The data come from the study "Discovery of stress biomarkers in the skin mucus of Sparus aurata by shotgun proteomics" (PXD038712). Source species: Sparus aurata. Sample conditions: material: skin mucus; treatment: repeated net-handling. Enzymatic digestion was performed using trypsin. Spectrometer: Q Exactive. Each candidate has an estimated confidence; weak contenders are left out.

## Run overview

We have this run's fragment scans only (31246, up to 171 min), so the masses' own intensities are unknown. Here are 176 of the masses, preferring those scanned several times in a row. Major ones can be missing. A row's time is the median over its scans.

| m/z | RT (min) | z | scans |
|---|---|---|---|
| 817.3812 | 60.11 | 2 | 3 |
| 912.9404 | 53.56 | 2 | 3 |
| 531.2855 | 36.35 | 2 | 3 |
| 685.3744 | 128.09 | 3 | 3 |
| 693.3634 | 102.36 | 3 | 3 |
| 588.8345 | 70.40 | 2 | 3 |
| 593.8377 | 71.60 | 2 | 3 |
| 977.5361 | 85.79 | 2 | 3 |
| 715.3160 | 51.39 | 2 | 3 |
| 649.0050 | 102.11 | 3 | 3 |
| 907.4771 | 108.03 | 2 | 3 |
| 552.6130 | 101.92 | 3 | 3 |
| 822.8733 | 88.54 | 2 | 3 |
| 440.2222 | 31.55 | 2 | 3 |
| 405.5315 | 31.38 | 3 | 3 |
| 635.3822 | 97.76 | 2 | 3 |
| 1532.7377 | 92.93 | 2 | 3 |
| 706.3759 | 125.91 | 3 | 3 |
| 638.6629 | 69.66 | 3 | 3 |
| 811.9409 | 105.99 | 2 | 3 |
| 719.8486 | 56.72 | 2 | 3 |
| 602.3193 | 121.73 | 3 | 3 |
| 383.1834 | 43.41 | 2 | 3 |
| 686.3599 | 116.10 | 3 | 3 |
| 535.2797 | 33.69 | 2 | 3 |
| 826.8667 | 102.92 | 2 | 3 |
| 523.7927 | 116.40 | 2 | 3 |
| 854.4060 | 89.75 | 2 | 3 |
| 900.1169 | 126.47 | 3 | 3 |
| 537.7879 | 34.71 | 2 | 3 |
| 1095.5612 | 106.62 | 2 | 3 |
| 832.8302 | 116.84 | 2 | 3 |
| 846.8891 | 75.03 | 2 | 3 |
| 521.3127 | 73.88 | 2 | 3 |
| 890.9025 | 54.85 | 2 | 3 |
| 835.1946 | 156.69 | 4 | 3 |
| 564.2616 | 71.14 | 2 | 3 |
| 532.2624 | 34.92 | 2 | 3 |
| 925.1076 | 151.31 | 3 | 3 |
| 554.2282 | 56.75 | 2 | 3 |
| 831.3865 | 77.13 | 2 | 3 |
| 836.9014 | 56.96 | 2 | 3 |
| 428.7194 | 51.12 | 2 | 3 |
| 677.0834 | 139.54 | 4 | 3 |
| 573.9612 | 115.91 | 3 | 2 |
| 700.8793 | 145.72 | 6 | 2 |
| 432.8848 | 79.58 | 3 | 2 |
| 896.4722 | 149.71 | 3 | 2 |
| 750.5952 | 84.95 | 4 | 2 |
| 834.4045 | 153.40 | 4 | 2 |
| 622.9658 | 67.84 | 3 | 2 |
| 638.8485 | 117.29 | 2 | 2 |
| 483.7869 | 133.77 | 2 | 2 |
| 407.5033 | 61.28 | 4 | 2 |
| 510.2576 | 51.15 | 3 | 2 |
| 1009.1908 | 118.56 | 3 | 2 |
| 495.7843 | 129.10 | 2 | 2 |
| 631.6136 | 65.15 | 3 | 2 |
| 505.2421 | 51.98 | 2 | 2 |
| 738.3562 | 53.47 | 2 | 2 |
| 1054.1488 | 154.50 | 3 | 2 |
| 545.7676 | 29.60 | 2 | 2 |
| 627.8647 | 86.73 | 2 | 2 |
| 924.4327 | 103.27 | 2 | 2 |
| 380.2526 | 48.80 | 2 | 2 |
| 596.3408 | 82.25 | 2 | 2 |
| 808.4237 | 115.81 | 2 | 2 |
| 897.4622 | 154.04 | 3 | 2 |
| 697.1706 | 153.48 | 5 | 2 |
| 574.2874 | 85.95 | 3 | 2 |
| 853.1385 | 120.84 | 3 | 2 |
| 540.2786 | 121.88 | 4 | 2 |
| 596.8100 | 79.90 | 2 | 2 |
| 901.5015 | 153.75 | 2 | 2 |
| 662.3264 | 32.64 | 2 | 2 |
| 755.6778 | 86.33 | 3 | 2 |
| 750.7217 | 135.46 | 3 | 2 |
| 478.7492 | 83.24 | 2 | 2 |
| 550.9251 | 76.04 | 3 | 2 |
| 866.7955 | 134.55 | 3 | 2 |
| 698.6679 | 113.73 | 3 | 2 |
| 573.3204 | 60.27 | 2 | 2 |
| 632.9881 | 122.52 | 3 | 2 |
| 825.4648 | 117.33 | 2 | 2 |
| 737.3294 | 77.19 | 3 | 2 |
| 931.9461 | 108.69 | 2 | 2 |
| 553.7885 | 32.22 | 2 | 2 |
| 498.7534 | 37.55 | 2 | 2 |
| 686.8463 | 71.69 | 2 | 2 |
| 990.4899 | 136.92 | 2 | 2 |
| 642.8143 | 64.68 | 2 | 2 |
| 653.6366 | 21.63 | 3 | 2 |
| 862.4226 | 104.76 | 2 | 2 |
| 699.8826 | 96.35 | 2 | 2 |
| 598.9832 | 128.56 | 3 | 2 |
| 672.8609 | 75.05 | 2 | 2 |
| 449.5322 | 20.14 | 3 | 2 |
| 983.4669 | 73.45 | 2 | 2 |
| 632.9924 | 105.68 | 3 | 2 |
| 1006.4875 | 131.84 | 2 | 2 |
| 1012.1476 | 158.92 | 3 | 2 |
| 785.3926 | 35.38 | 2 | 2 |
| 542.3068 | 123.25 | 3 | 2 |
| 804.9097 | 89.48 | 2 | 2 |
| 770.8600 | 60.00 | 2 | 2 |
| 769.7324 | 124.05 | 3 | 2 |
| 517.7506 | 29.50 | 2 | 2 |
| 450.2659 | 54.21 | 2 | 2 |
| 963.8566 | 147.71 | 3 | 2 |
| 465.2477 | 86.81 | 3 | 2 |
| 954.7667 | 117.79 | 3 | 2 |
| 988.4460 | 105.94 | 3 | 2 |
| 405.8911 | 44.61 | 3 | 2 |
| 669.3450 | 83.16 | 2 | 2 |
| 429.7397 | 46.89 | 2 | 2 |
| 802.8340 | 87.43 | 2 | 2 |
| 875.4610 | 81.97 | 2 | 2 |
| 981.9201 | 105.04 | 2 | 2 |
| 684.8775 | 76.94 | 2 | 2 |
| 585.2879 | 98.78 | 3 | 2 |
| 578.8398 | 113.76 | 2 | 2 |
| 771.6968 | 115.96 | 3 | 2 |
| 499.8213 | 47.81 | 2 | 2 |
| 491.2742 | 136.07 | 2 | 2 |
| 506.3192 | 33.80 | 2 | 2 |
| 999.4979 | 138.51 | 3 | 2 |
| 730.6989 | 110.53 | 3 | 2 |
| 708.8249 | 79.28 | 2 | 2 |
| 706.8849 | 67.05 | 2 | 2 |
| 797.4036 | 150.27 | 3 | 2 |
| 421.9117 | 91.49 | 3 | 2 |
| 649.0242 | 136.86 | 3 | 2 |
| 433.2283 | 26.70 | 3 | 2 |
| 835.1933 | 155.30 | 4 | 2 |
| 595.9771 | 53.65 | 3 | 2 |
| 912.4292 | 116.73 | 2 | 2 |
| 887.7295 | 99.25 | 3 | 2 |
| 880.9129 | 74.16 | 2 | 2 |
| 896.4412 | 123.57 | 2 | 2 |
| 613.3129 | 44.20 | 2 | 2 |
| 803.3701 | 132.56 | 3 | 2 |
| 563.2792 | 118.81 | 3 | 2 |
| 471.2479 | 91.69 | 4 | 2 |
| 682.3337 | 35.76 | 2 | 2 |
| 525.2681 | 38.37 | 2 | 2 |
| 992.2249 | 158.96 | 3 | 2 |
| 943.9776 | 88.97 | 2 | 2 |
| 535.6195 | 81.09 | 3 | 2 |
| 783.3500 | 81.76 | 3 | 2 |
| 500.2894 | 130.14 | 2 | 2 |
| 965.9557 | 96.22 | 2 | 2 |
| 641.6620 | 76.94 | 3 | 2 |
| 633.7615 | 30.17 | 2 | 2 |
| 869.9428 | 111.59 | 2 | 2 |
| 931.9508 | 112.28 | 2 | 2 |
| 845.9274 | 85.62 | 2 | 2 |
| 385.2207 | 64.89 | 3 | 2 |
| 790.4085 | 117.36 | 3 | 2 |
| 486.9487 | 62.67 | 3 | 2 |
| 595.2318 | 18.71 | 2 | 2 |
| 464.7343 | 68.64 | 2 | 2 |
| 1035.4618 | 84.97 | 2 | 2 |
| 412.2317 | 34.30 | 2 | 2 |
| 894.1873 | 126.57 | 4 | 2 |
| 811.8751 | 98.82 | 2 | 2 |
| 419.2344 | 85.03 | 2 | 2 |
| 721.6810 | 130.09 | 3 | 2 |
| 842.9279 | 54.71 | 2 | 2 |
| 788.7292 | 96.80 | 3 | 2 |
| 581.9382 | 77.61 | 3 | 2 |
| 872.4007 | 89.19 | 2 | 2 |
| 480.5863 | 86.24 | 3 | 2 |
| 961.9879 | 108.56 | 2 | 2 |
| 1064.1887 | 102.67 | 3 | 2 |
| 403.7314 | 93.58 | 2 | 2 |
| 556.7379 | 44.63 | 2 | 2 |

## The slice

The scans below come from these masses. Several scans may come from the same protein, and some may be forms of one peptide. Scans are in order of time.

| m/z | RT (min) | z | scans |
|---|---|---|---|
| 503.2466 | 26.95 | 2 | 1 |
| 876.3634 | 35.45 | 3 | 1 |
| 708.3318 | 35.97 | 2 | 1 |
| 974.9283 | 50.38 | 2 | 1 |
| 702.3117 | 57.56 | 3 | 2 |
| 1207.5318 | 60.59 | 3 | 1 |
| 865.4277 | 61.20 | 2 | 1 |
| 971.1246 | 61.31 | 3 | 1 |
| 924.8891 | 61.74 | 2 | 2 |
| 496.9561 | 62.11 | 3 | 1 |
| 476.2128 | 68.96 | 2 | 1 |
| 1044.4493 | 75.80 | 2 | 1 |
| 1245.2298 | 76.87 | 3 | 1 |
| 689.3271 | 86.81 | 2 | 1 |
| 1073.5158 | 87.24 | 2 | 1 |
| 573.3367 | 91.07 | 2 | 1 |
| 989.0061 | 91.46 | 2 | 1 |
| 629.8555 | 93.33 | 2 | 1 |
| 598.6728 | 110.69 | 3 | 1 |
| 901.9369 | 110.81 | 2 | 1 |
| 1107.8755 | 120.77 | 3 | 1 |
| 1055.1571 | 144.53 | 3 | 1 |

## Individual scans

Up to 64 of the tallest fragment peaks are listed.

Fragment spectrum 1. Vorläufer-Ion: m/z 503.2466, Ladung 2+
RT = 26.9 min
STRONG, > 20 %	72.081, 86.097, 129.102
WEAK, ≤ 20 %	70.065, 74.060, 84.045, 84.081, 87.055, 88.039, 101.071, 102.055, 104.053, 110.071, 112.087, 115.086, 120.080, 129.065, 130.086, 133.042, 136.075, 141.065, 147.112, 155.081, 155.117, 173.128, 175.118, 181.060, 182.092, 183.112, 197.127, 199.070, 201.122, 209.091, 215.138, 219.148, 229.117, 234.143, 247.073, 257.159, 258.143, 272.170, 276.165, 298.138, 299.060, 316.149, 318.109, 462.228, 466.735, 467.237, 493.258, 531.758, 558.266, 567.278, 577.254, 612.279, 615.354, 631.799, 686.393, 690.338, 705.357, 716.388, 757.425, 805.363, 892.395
Fragment assignments:
74.060  imm. T
84.045  imm. E-H2O
86.097  imm. L/I
88.039  imm. D
102.055  imm. E
112.087  imm. R-NH3
173.128  a2
175.118  y1
183.112  b2-H2O
201.122  b2
229.117  int DL
276.165  y2
298.138  b3-H2O
316.149  b3
462.228  y4
577.254  y5
690.338  y6
805.363  y7
892.395  y8
Sequence: LSDLDGETR [0.99]

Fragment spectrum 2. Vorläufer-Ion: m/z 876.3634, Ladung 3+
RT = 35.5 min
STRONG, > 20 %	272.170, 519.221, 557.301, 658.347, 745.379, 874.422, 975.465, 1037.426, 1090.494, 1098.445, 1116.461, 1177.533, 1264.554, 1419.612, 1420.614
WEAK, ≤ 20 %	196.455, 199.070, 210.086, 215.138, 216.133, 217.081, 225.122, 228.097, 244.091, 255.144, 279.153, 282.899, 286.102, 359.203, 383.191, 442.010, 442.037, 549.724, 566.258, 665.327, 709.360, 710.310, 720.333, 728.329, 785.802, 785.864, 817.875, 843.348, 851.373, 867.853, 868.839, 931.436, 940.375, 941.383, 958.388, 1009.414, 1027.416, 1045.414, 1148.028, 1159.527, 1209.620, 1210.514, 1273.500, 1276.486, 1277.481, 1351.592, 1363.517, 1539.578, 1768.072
Fragment assignments:
199.070  int DT-H2O
215.138  a2
217.081  int DT
225.122  b2-H2O
255.144  y2-NH3
272.170  y2
279.153  y5(2+)
359.203  y3
383.191  int PTSP
549.724  b10-H2O(2+)
557.301  y5
658.347  y6
710.310  b6-H2O
728.329  b6
745.379  y7
843.348  b7
874.422  y8
940.375  b8-H2O
941.383  y18-H2O(2+)
958.388  b8
975.465  y9
1027.416  b9-H2O
1045.414  b9
1090.494  y10
1098.445  b10-H2O
1116.461  b10
1159.527  y11-H2O
1177.533  y11
1264.554  y12
1276.486  b11
1277.481  b11+i
1351.592  y13
1363.517  b12
Sequence: ELQYHGDDSAC[+57.0215]SSSDTESTPTSPR [0.99]
Looks chimeric with: ASSSSSEQQVSKPGEVPC[+57.0215]DVC[+57.0215]TGTK, 3+, precursor 875.73. Ions: y5 566.258, y6 665.327, y9 1037.426, y13 1419.612

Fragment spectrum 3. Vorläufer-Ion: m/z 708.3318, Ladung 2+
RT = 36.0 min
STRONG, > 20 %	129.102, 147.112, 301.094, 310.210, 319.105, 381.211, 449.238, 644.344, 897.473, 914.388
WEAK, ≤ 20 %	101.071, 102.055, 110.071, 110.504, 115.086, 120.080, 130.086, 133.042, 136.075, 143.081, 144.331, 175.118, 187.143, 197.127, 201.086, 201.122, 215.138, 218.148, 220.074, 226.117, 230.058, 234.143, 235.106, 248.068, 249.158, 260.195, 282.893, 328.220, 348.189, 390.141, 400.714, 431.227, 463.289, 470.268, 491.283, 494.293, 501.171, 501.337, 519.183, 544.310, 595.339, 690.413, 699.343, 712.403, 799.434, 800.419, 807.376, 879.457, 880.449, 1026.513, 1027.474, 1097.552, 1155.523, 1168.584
Fragment assignments:
101.071  imm. Q
102.055  imm. E
115.086  int AA-CO
133.042  a1
143.081  int AA
175.118  y1
201.086  int AE
220.074  a2
230.058  b2-H2O
248.068  b2
301.094  b3-H2O
319.105  b3
390.141  b4
400.714  y7(2+)
449.238  y8(2+)
501.171  b5-H2O
519.183  b5
800.419  y7
879.457  y8-H2O
880.449  y8-NH3
897.473  y8
1026.513  y9
1097.552  y10
1168.584  y11
Sequence: C[+57.0215]SAAEPPGLETQR [0.99]
Looks chimeric with: DREQQAADLQLK, 2+, precursor 707.87. Ions: y1 147.112, y2 260.195, y4 501.337, b8 914.388, b9 1027.474, b10 1155.523

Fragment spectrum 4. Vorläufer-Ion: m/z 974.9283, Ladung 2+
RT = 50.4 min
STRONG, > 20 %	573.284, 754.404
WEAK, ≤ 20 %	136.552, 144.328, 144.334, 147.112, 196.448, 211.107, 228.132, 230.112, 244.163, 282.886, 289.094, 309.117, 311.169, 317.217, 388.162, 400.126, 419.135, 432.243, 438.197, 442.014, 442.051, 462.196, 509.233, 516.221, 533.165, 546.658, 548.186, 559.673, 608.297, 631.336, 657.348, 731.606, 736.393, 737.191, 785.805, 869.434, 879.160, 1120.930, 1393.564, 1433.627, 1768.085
Fragment assignments:
147.112  y1
211.107  b2-NH3
228.132  b2
289.094  int QC[+57.0215]
317.217  y3
388.162  b3
432.243  y4
438.197  int QDPP
509.233  int PPQDA
516.221  b4
533.165  int C[+57.0215]EQD
608.297  int PPQDAV
657.348  y6
736.393  y7-H2O
754.404  y7
869.434  y8
1433.627  y12
Sequence: VQC[+57.0215]QFC[+57.0215]EQDPPQDAVK [0.99]

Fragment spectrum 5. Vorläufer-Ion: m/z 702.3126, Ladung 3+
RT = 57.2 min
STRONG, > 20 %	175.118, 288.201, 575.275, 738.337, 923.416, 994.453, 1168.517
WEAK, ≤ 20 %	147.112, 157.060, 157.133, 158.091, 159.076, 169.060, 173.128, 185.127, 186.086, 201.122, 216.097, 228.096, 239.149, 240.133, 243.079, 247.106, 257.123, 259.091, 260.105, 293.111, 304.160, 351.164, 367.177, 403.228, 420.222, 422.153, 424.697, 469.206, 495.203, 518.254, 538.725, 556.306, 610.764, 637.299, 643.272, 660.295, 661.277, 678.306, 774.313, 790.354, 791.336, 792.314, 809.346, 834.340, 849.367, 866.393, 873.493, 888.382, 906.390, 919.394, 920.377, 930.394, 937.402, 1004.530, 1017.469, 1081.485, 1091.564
Fragment assignments:
158.091  y1-NH3
159.076  int SA
175.118  y1
186.086  int GQ
216.097  int QS
239.149  b2-H2O
240.133  b2-NH3
257.123  int AGQ
259.091  int EE
260.105  int MQ
288.201  y2
293.111  int YE
403.228  y3
420.222  b3
422.153  int YEE
424.697  y7-H2O(2+)
469.206  b7(2+)
518.254  y4
575.275  y5
660.295  b5-H2O
661.277  b5-NH3
678.306  b5
738.337  y6
791.336  b6-H2O
792.314  b6-NH3
809.346  b6
834.340  y15-H2O(2+)
849.367  y7-NH3
866.393  y7
906.390  y8-NH3
919.394  b7-H2O
920.377  b7-NH3
923.416  y8
937.402  b7
994.453  y9
1081.485  y10
1168.517  y11
Sequence: QKYEEMQSSAGQYGDDLR [0.99]

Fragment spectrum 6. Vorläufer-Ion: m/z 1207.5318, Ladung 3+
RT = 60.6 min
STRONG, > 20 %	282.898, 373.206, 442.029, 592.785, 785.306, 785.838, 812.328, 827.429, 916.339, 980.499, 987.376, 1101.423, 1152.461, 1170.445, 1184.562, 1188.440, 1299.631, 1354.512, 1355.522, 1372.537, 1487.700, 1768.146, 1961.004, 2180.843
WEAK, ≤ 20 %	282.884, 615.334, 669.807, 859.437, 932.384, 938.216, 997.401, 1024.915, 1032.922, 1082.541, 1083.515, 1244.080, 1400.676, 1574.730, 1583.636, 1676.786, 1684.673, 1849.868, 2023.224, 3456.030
Fragment assignments:
592.785  y10-H2O(2+)
785.306  b8
859.437  y7
916.339  b9
987.376  b10
1101.423  b11
1152.461  b24-H2O(2+)
1170.445  b12-H2O
1184.562  y10-H2O
1188.440  b12
1299.631  y11
1354.512  b14-H2O
1355.522  b14-NH3
1372.537  b14
1400.676  y12
1487.700  y13
1574.730  y14
1583.636  b16
1684.673  b17
1849.868  y17
Sequence: SDSSPSSHMANSPSPNTSSSTSSTPSQQYTHLQTP [0.90]

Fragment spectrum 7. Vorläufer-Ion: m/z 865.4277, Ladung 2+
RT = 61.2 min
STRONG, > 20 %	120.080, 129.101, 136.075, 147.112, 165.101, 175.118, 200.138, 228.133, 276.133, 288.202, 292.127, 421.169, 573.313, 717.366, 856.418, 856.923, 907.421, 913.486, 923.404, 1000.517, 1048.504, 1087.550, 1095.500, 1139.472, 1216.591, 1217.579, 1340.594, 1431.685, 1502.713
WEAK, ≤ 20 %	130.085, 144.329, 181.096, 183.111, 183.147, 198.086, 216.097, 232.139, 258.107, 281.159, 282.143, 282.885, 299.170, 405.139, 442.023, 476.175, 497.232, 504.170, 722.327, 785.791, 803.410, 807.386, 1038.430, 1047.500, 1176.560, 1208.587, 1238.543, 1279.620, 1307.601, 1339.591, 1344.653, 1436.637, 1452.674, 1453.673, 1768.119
Fragment assignments:
175.118  y1
200.138  a2
228.133  b2
232.139  y2
281.159  b3-H2O
282.143  b3-NH3
299.170  b3
497.232  b5-NH3
573.313  y5
717.366  y7
856.418  precursor-H2O(2+)
856.923  precursor-H2O(2+)+i
913.486  y9
1000.517  y10
1087.550  y11
1216.591  y12
1344.653  y13
1431.685  y14
1502.713  y15
Sequence: QVASQESSPVGSPMLGR [0.99]

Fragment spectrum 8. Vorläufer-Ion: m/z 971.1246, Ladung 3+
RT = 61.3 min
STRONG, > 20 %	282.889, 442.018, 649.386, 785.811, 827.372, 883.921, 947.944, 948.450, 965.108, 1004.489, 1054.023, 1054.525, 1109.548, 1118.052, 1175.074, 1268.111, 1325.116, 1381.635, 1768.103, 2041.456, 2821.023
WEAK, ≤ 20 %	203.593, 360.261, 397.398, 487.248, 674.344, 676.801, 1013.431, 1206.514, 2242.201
Fragment assignments:
674.344  y5
827.372  y14(2+)
883.921  y15(2+)
947.944  y16(2+)
948.450  y16(2+)+i
965.108  precursor-NH3(3+)
1054.023  y18(2+)
1054.525  y18(2+)+i
1109.548  y19-NH3(2+)
1118.052  y19(2+)
1175.074  y20(2+)
1206.514  y10
1325.116  y23(2+)
Sequence: SSSDGQNQVLQIGRPHSTDNDEELQR as its M+1 isotope [0.85]

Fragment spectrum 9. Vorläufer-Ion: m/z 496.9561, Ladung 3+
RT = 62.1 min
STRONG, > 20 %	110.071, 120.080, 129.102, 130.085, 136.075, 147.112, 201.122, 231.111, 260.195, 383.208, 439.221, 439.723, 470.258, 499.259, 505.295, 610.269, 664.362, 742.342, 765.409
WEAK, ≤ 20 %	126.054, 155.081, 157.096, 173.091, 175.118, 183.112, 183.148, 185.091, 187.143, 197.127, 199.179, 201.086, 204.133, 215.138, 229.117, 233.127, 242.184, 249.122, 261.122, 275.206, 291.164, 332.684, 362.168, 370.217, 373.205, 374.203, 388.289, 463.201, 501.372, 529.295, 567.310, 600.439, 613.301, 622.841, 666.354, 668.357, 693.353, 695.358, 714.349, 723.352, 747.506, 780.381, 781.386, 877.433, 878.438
Fragment assignments:
120.080  imm. F
129.102  y1-H2O
130.085  y1-NH3
147.112  y1
275.206  y2
370.217  b4
388.289  y3
499.259  b5
501.372  y4
600.439  y5
613.301  b6
622.841  y11-NH3(2+)
714.349  a7
742.342  b7
747.506  y6
Sequence: RAAAENEFVLLKK [0.99]
Looks chimeric with: HGPNGFIVPPPPEK, 3+, precursor 495.93. Ions: y3 373.205, b5 463.201, y4 470.258, y5 567.310, b6 610.269, y6 664.362, b7 723.352

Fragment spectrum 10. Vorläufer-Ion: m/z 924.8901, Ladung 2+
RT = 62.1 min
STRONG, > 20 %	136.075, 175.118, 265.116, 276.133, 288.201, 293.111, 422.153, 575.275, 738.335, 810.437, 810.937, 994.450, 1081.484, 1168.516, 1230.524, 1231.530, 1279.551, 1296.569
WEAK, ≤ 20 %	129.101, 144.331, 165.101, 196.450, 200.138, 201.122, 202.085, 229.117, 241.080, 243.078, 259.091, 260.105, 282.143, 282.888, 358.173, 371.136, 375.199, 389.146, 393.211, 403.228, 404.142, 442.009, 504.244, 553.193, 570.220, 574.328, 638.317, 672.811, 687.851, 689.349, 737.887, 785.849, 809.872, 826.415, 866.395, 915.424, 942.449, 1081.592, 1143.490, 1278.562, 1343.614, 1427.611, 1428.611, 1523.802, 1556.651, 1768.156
Compared with scan 5, the neutral mass is about 256.15 Da lighter. The peaks in common include scan 5's y2, y3, y5, y6, y7, y9, y10 and y11. Shifted by that mass: scan 5's b5 to 422.153 (b3 here), b6 to 553.193 (b4 here).
Fragment assignments:
136.075  imm. Y
175.118  y1
201.122  int DL-CO
229.117  int DL
241.080  int EE-H2O
259.091  int EE
260.105  int MQ
265.116  a2
288.201  y2
293.111  b2
371.136  int EMQ-H2O
389.146  int EMQ
403.228  y3
404.142  b3-H2O
422.153  b3
553.193  b4
575.275  y5
738.335  y6
866.395  y7
994.450  y9
1081.484  y10
1168.516  y11
1278.562  y12-H2O
1279.551  y12-NH3
1296.569  y12
1427.611  y13
1428.611  y13+i
1556.651  y14
Sequence: YEEMQSSAGQYGDDLR [0.99]

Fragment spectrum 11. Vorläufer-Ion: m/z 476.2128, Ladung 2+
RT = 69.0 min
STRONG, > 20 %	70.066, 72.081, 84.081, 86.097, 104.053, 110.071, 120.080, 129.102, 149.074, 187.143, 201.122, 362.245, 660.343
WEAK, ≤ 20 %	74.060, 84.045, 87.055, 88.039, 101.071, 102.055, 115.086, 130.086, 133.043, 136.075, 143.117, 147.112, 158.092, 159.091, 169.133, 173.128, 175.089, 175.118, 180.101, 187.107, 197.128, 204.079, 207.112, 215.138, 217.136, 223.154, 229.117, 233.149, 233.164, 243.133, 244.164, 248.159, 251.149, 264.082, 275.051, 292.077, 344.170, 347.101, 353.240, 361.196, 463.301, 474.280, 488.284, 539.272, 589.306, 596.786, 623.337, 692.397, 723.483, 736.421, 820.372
Fragment assignments:
86.097  imm. L/I
88.039  imm. D
104.053  imm. M
133.043  imm. C(cam)
158.092  y1-NH3
159.091  imm. W
175.118  y1
264.082  a2
292.077  b2
344.170  y2-NH3
347.101  int C[+57.0215]AD
361.196  y2
474.280  y3
589.306  y4
660.343  y5
820.372  y6
Sequence: MC[+57.0215]ADLWR [0.99]

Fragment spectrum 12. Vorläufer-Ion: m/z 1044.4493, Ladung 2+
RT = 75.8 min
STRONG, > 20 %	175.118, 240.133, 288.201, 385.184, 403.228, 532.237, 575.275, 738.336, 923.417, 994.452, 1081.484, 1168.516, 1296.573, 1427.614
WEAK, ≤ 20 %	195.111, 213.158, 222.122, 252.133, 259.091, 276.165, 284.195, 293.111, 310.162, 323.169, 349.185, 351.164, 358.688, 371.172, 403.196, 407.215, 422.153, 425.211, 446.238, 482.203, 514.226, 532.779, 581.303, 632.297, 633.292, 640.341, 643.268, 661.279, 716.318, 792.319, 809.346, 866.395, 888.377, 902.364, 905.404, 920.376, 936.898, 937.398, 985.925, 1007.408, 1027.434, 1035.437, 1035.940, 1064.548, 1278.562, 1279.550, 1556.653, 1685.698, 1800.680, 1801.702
Against scan 5, this peptide measures about 17.03 Da lighter. The peaks in common include that scan's y3, y5, y6, y7, y8, y9, y10 and y11. Shifted by that mass: that scan's b3 to 403.196, b5 to 661.279, b6 to 792.319, b7 to 920.376.
Fragment assignments:
175.118  y1
222.122  b2-H2O
240.133  b2
259.091  int EE
288.201  y2
293.111  int YE
385.184  b3-H2O
403.196  b3
403.228  y3
422.153  int YEE
514.226  b4-H2O
532.237  b4
575.275  y5
643.268  b5-H2O
661.279  b5
738.336  y6
792.319  b6
866.395  y7
902.364  b7-H2O
905.404  y8-H2O
920.376  b7
923.417  y8
994.452  y9
1007.408  b8
1035.437  precursor-H2O(2+)
1035.940  precursor-NH3(2+)
1081.484  y10
1168.516  y11
1278.562  y12-H2O
1279.550  y12-NH3
1296.573  y12
1427.614  y13
1556.653  y14
1800.680  b16
Sequence: [-17.0265]-QKYEEMQSSAGQYGDDLR [0.99]

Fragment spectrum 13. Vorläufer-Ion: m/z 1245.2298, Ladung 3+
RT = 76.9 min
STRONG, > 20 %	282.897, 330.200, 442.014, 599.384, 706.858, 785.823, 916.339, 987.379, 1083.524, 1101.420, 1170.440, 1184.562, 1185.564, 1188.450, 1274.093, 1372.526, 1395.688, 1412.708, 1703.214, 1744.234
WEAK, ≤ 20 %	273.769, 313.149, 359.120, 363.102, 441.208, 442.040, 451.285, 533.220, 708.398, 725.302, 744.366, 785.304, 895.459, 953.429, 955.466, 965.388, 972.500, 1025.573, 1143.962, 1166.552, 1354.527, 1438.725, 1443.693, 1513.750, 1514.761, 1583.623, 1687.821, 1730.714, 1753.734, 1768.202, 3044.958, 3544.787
Compared with scan 6, the neutral mass is about 113.09 Da heavier. Shared peaks include that scan's b8, b9, b10, b11, b12, b14 and b16. Moved by the same mass: that scan's y11 to 1412.708 (y12 here), y12 to 1513.750 (y13 here), y14 to 1687.821 (y15 here).
Fragment assignments:
313.149  int PNT
330.200  y3
359.120  b4-H2O
441.208  int PSQQ
706.858  y12(2+)
708.398  y6
785.304  b8
916.339  b9
972.500  y8
987.379  b10
1101.420  b11
1170.440  b12-H2O
1188.450  b12
1354.527  b14-H2O
1372.526  b14
1395.688  y12-NH3
1412.708  y12
1513.750  y13
1514.761  y13+i
1583.623  b16
1687.821  y15
1744.234  b34-H2O(2+)
Sequence: SDSSPSSHMANSPSPNTSSSTSSTPSQQYTHLQTPL [0.90]

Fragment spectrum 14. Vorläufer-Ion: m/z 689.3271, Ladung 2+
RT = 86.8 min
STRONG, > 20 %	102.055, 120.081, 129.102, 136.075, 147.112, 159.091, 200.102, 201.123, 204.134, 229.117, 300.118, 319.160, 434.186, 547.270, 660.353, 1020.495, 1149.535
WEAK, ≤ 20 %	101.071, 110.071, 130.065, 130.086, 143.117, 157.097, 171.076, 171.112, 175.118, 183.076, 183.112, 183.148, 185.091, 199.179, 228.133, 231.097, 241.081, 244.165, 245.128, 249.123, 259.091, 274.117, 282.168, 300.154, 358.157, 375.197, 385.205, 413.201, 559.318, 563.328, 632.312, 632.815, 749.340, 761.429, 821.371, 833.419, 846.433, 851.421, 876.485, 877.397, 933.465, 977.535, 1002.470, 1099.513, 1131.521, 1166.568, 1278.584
Fragment assignments:
102.055  imm. E
129.102  y1-H2O
130.086  y1-NH3
147.112  y1
159.091  imm. W
201.123  a2
204.134  y2
229.117  b2
231.097  int EE-CO
241.081  int EE-H2O
259.091  int EE
274.117  int SW
319.160  y3
358.157  b3
434.186  y4
547.270  y5
660.353  y6
846.433  y7
933.465  y8
1020.495  y9
1131.521  y10-H2O
1149.535  y10
1278.584  y11
Sequence: VEESSWLLDDGK [0.99]

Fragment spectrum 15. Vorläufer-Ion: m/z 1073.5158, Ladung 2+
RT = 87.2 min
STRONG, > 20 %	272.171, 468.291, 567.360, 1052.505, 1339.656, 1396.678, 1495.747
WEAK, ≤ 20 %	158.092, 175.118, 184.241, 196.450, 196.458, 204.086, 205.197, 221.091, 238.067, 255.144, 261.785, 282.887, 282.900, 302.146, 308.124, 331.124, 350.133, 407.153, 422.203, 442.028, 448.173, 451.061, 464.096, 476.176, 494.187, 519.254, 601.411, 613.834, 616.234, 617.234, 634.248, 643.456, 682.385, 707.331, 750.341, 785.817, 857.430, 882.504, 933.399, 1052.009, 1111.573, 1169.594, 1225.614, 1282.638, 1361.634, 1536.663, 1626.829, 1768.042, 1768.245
Fragment assignments: -
Sequence: unassigned

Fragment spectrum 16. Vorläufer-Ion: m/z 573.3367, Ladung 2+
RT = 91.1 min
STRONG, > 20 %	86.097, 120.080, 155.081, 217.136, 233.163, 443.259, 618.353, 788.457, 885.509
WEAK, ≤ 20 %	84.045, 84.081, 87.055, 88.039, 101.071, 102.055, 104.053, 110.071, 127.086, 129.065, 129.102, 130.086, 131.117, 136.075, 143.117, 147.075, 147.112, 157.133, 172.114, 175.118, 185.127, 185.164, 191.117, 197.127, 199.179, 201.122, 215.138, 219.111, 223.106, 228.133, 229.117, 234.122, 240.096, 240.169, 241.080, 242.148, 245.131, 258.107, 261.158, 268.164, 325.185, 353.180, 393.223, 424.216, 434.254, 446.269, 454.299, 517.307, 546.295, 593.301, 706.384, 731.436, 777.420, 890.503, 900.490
Fragment assignments:
86.097  imm. L/I
120.080  imm. F
127.086  int PG-CO
155.081  int PG
175.118  y1
197.127  int IT-H2O
201.122  int TV
215.138  int IT
233.163  a2
261.158  b2
268.164  int PGI
434.254  y9-H2O(2+)
443.259  y9(2+)
446.269  y4
517.307  y5
618.353  y6
731.436  y7
788.457  y8
885.509  y9
Sequence: LFPGITAATVR [0.99]
Looks chimeric with: EQLAIAEFAR, 2+, precursor 574.31. Ions: b2 258.107, y3 393.223, y5 593.301, y6 706.384, y7 777.420, y8 890.503

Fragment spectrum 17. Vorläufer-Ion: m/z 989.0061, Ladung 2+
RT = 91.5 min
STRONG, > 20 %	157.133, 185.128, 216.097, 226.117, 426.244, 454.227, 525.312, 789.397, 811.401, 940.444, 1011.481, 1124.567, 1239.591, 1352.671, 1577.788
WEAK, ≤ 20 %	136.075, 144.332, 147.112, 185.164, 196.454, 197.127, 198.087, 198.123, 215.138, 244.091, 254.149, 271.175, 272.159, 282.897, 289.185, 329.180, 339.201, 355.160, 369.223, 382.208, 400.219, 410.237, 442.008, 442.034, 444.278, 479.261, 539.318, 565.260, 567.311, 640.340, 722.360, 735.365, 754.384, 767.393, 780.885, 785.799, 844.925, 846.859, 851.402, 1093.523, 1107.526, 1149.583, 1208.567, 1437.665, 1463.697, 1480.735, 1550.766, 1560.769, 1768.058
Fragment assignments:
157.133  a2
185.128  b2
198.087  int SQ-H2O
198.123  int QP-CO
216.097  int SQ
226.117  int QP
254.149  b3-H2O
272.159  b3
329.180  int LSQ
339.201  int PQL
369.223  y3
382.208  b4-H2O
400.219  b4
426.244  y4
454.227  int PQLD
479.261  b5-H2O
525.312  y5
567.311  int PQLDL
640.340  y6
754.384  y7
780.885  y15-NH3(2+)
789.397  y15(2+)
811.401  y8
940.444  y9
1011.481  y10
1124.567  y11
1149.583  b11-NH3
1239.591  y12
1352.671  y13
1463.697  y14-NH3
1480.735  y14
1560.769  y15-NH3
1577.788  y15
Sequence: ALSQPQLDLAEGNDVGPPR [0.99]

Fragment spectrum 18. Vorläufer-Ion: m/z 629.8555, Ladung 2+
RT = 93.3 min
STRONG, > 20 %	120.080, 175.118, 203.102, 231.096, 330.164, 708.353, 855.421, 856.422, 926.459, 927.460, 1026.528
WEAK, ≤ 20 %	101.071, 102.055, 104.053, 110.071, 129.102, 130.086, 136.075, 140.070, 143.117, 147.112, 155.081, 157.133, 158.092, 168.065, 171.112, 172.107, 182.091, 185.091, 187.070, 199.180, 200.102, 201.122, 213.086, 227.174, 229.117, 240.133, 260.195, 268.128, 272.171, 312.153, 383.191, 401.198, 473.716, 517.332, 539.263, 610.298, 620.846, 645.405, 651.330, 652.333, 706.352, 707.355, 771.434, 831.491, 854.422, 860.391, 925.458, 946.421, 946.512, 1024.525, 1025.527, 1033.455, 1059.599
Fragment assignments:
101.071  a1
129.102  y1-H2O
130.086  y1-NH3
147.112  y1
172.107  a2
182.091  b2-H2O
200.102  b2
260.195  y2
517.332  y5
620.846  precursor-H2O(2+)
831.491  y8
946.512  y9
1059.599  y10
Sequence: QALDSNLGSLIK [0.90]

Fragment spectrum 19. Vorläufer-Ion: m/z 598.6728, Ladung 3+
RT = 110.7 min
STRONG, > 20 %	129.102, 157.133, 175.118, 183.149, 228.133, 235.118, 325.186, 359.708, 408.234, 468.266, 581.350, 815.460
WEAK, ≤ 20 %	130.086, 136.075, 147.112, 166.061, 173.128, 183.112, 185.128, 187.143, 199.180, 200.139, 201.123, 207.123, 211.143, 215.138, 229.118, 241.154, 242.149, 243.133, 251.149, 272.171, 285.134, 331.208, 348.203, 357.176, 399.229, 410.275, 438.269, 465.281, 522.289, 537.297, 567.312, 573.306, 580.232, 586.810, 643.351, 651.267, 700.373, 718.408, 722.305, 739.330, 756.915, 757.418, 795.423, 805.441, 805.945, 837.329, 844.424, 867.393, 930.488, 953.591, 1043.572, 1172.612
Fragment assignments:
157.133  a2
175.118  y1
183.149  int PL-CO
185.128  b2
200.139  int LN-CO
201.123  int ID-CO
207.123  int PH-CO
211.143  int PL
215.138  int LE-CO
228.133  int LN
229.118  int ID
235.118  int PH
243.133  int LE
251.149  int HI
325.186  int PLN
331.208  y3
348.203  int PHI
357.176  int NLE
359.708  y6(2+)
408.234  y7(2+)
438.269  int PLNL
468.266  y4
522.289  y9(2+)
537.297  y14(3+)
567.312  int PLNLE
581.350  y5
586.810  y10(2+)
643.351  y11(2+)
700.373  y12(2+)
718.408  y6
756.915  y13(2+)
757.418  y13(2+)+i
805.441  y14(2+)
805.945  y14(2+)+i
815.460  y7
930.488  y8
1043.572  y9
1172.612  y10
Sequence: LAPLNLEIDPHIHGVR [0.99]

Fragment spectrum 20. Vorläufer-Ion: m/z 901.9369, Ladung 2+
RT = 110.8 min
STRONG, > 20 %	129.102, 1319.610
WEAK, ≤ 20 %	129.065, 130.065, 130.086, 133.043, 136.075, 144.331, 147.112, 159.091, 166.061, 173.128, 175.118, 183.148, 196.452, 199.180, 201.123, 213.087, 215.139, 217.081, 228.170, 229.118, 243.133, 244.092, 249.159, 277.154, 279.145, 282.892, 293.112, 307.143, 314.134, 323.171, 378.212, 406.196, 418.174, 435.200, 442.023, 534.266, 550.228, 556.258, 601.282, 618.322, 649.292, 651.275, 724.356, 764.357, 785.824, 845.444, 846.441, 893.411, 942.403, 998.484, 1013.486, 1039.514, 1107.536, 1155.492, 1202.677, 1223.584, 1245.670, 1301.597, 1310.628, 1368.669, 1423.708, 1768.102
Fragment assignments:
129.102  y1-H2O
130.086  y1-NH3
133.043  imm. C(cam)
147.112  y1
307.143  y2
314.134  int PDT
418.174  y3-NH3
435.200  y3
550.228  y4
556.258  int PDTLE
618.322  b11-H2O(2+)
651.275  y5
724.356  y12(2+)
764.357  y6
893.411  y7
1039.514  b9
1107.536  y9
1301.597  y11-H2O
1319.610  y11
1368.669  b12
Sequence: C[+39.9949]LVKPDTLELTDQC[+57.0215]K [0.70]

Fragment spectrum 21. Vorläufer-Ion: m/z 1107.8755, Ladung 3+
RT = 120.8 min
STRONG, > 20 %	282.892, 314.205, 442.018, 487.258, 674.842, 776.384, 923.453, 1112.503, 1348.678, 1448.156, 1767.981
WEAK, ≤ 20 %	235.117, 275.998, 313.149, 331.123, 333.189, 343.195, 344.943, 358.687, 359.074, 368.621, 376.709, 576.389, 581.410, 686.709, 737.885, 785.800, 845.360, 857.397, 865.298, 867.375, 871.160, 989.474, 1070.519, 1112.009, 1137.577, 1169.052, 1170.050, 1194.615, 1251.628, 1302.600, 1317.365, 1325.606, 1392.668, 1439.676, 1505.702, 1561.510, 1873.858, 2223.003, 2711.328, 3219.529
Fragment assignments:
235.117  int PH
313.149  int TPGG
314.205  b3
331.123  int NDT
333.189  y3
343.195  int TQL
487.258  y5
674.842  y14(2+)
776.384  y8
923.453  y9
1112.009  y21(2+)
1137.577  y11
1194.615  y12
1251.628  y13
1348.678  y14
1448.156  y27(2+)
1873.858  y18
2223.003  y21
Sequence: TVLINDTTQLPHDYC[+57.0215]TTPGGTLFSTTPGGTR [0.90]

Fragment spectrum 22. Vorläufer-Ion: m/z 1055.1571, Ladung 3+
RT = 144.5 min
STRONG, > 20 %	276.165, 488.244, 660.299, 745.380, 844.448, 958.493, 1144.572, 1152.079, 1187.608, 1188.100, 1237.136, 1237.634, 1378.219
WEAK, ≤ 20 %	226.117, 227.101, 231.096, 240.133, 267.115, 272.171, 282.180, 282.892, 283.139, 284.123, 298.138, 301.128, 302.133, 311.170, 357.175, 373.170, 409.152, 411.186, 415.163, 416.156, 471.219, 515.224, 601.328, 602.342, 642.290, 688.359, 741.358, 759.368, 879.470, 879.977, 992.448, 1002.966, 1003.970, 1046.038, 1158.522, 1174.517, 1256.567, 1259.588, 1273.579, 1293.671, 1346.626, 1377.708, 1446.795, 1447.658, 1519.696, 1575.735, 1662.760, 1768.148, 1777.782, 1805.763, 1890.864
Fragment assignments:
231.096  int TE
276.165  y2
284.123  int ATE-H2O
301.128  int NW
302.133  int ATE
357.175  int EAGV
373.170  int ATEA
415.163  b4-H2O
416.156  int DNW
471.219  y4-NH3
488.244  y4
515.224  int VDNW
601.328  y5
642.290  b7-H2O
660.299  b7
688.359  y6
741.358  b8-H2O
745.380  y7
759.368  b8
844.448  y8
958.493  y9
1144.572  y10
1174.517  b11
1256.567  b12-NH3
1259.588  y11
1273.579  b12
1346.626  y12
1447.658  y13
1575.735  y15
1662.760  y16
1777.782  y17
1890.864  y18
Sequence: MATEAGVVDNWVIDSGATSDWNVGSLPDTR [0.99]

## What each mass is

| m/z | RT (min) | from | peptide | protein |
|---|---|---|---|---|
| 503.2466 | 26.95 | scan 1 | LSDLDGETR | NUDC |
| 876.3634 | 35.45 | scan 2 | ELQYHGDDSAC[+57.0215]SSSDTESTPTSPR | LARP6 |
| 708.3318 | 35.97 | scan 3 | C[+57.0215]SAAEPPGLETQR | USP11 |
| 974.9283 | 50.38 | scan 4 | VQC[+57.0215]QFC[+57.0215]EQDPPQDAVK | MID1 |
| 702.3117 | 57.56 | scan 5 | QKYEEMQSSAGQYGDDLR | Keratin 4 (A0A671XAX9) (or a close relative) |
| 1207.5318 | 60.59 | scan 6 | SDSSPSSHMANSPSPNTSSSTSSTPSQQYTHLQTP | MTM1 |
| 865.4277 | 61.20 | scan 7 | QVASQESSPVGSPMLGR | LARP6 |
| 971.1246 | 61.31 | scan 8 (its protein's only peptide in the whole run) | SSSDGQNQVLQIGRPHSTDNDEELQR as its M+1 isotope | TAB1 (rests on one peptide) |
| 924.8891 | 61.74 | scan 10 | YEEMQSSAGQYGDDLR | Keratin 4 (A0A671XAX9) (or a close relative) |
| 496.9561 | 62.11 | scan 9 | RAAAENEFVLLKK | Keratin 4 (A0A671XAX9) (or a close relative) |
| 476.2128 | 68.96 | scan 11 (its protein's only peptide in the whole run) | MC[+57.0215]ADLWR | GALE (rests on one peptide) |
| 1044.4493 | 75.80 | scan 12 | [-17.0265]-QKYEEMQSSAGQYGDDLR | Keratin 4 (A0A671XAX9) (or a close relative) |
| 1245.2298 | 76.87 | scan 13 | SDSSPSSHMANSPSPNTSSSTSSTPSQQYTHLQTPL | MTM1 |
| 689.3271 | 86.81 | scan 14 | VEESSWLLDDGK | NUDC |
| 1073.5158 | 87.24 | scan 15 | unlabelled | - |
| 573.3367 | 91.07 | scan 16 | LFPGITAATVR | ASPG |
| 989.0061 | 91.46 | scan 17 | ALSQPQLDLAEGNDVGPPR | ASPG |
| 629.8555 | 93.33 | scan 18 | QALDSNLGSLIK | MID1 |
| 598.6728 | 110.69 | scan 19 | LAPLNLEIDPHIHGVR | Keratin 4 (A0A671XAX9) (or a close relative) |
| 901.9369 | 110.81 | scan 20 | C[+39.9949]LVKPDTLELTDQC[+57.0215]K (uncertain) | ESRP2, if the peptide is right |
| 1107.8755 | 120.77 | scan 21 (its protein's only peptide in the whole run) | TVLINDTTQLPHDYC[+57.0215]TTPGGTLFSTTPGGTR | EIF4EBP2 (rests on one peptide) |
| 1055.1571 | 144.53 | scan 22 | MATEAGVVDNWVIDSGATSDWNVGSLPDTR | a variant or close relative of ACP1 |

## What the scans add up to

- Scans 1 and 14: 2 peptides of Nuclear migration protein nudC (NUDC, A0A671UTP3). These scans cover residues 231-242 and 279-287 of its 334 residues.
- Scans 2 and 7: 2 peptides of La ribonucleoprotein 6, translational regulator a (LARP6, A0A671XEV5). These scans cover residues 519-542 and 635-651 of its 692 residues.
- Scans 4 and 18: 2 peptides of E3 ubiquitin-protein ligase Midline-1 (MID1, A0A671TMY2). These scans cover residues 155-170 and 279-290 of its 725 residues.
- Scans 5, 9, 10, 12 and 19: 4 peptides of Keratin 4 (LOC115583917, A0A671XAX9). These scans cover residues 94-109, 207-219 and 305-322 of its 484 residues.
- Scans 6 and 13: 2 peptides of Myotubularin (MTM1, A0A671WI66). These scans cover residues 572-607 of its 607 residues.
- Scans 16 and 17: 2 peptides of asparaginase (ASPG, A0A671UXT4). These scans cover residues 12-30 and 314-324 of its 663 residues.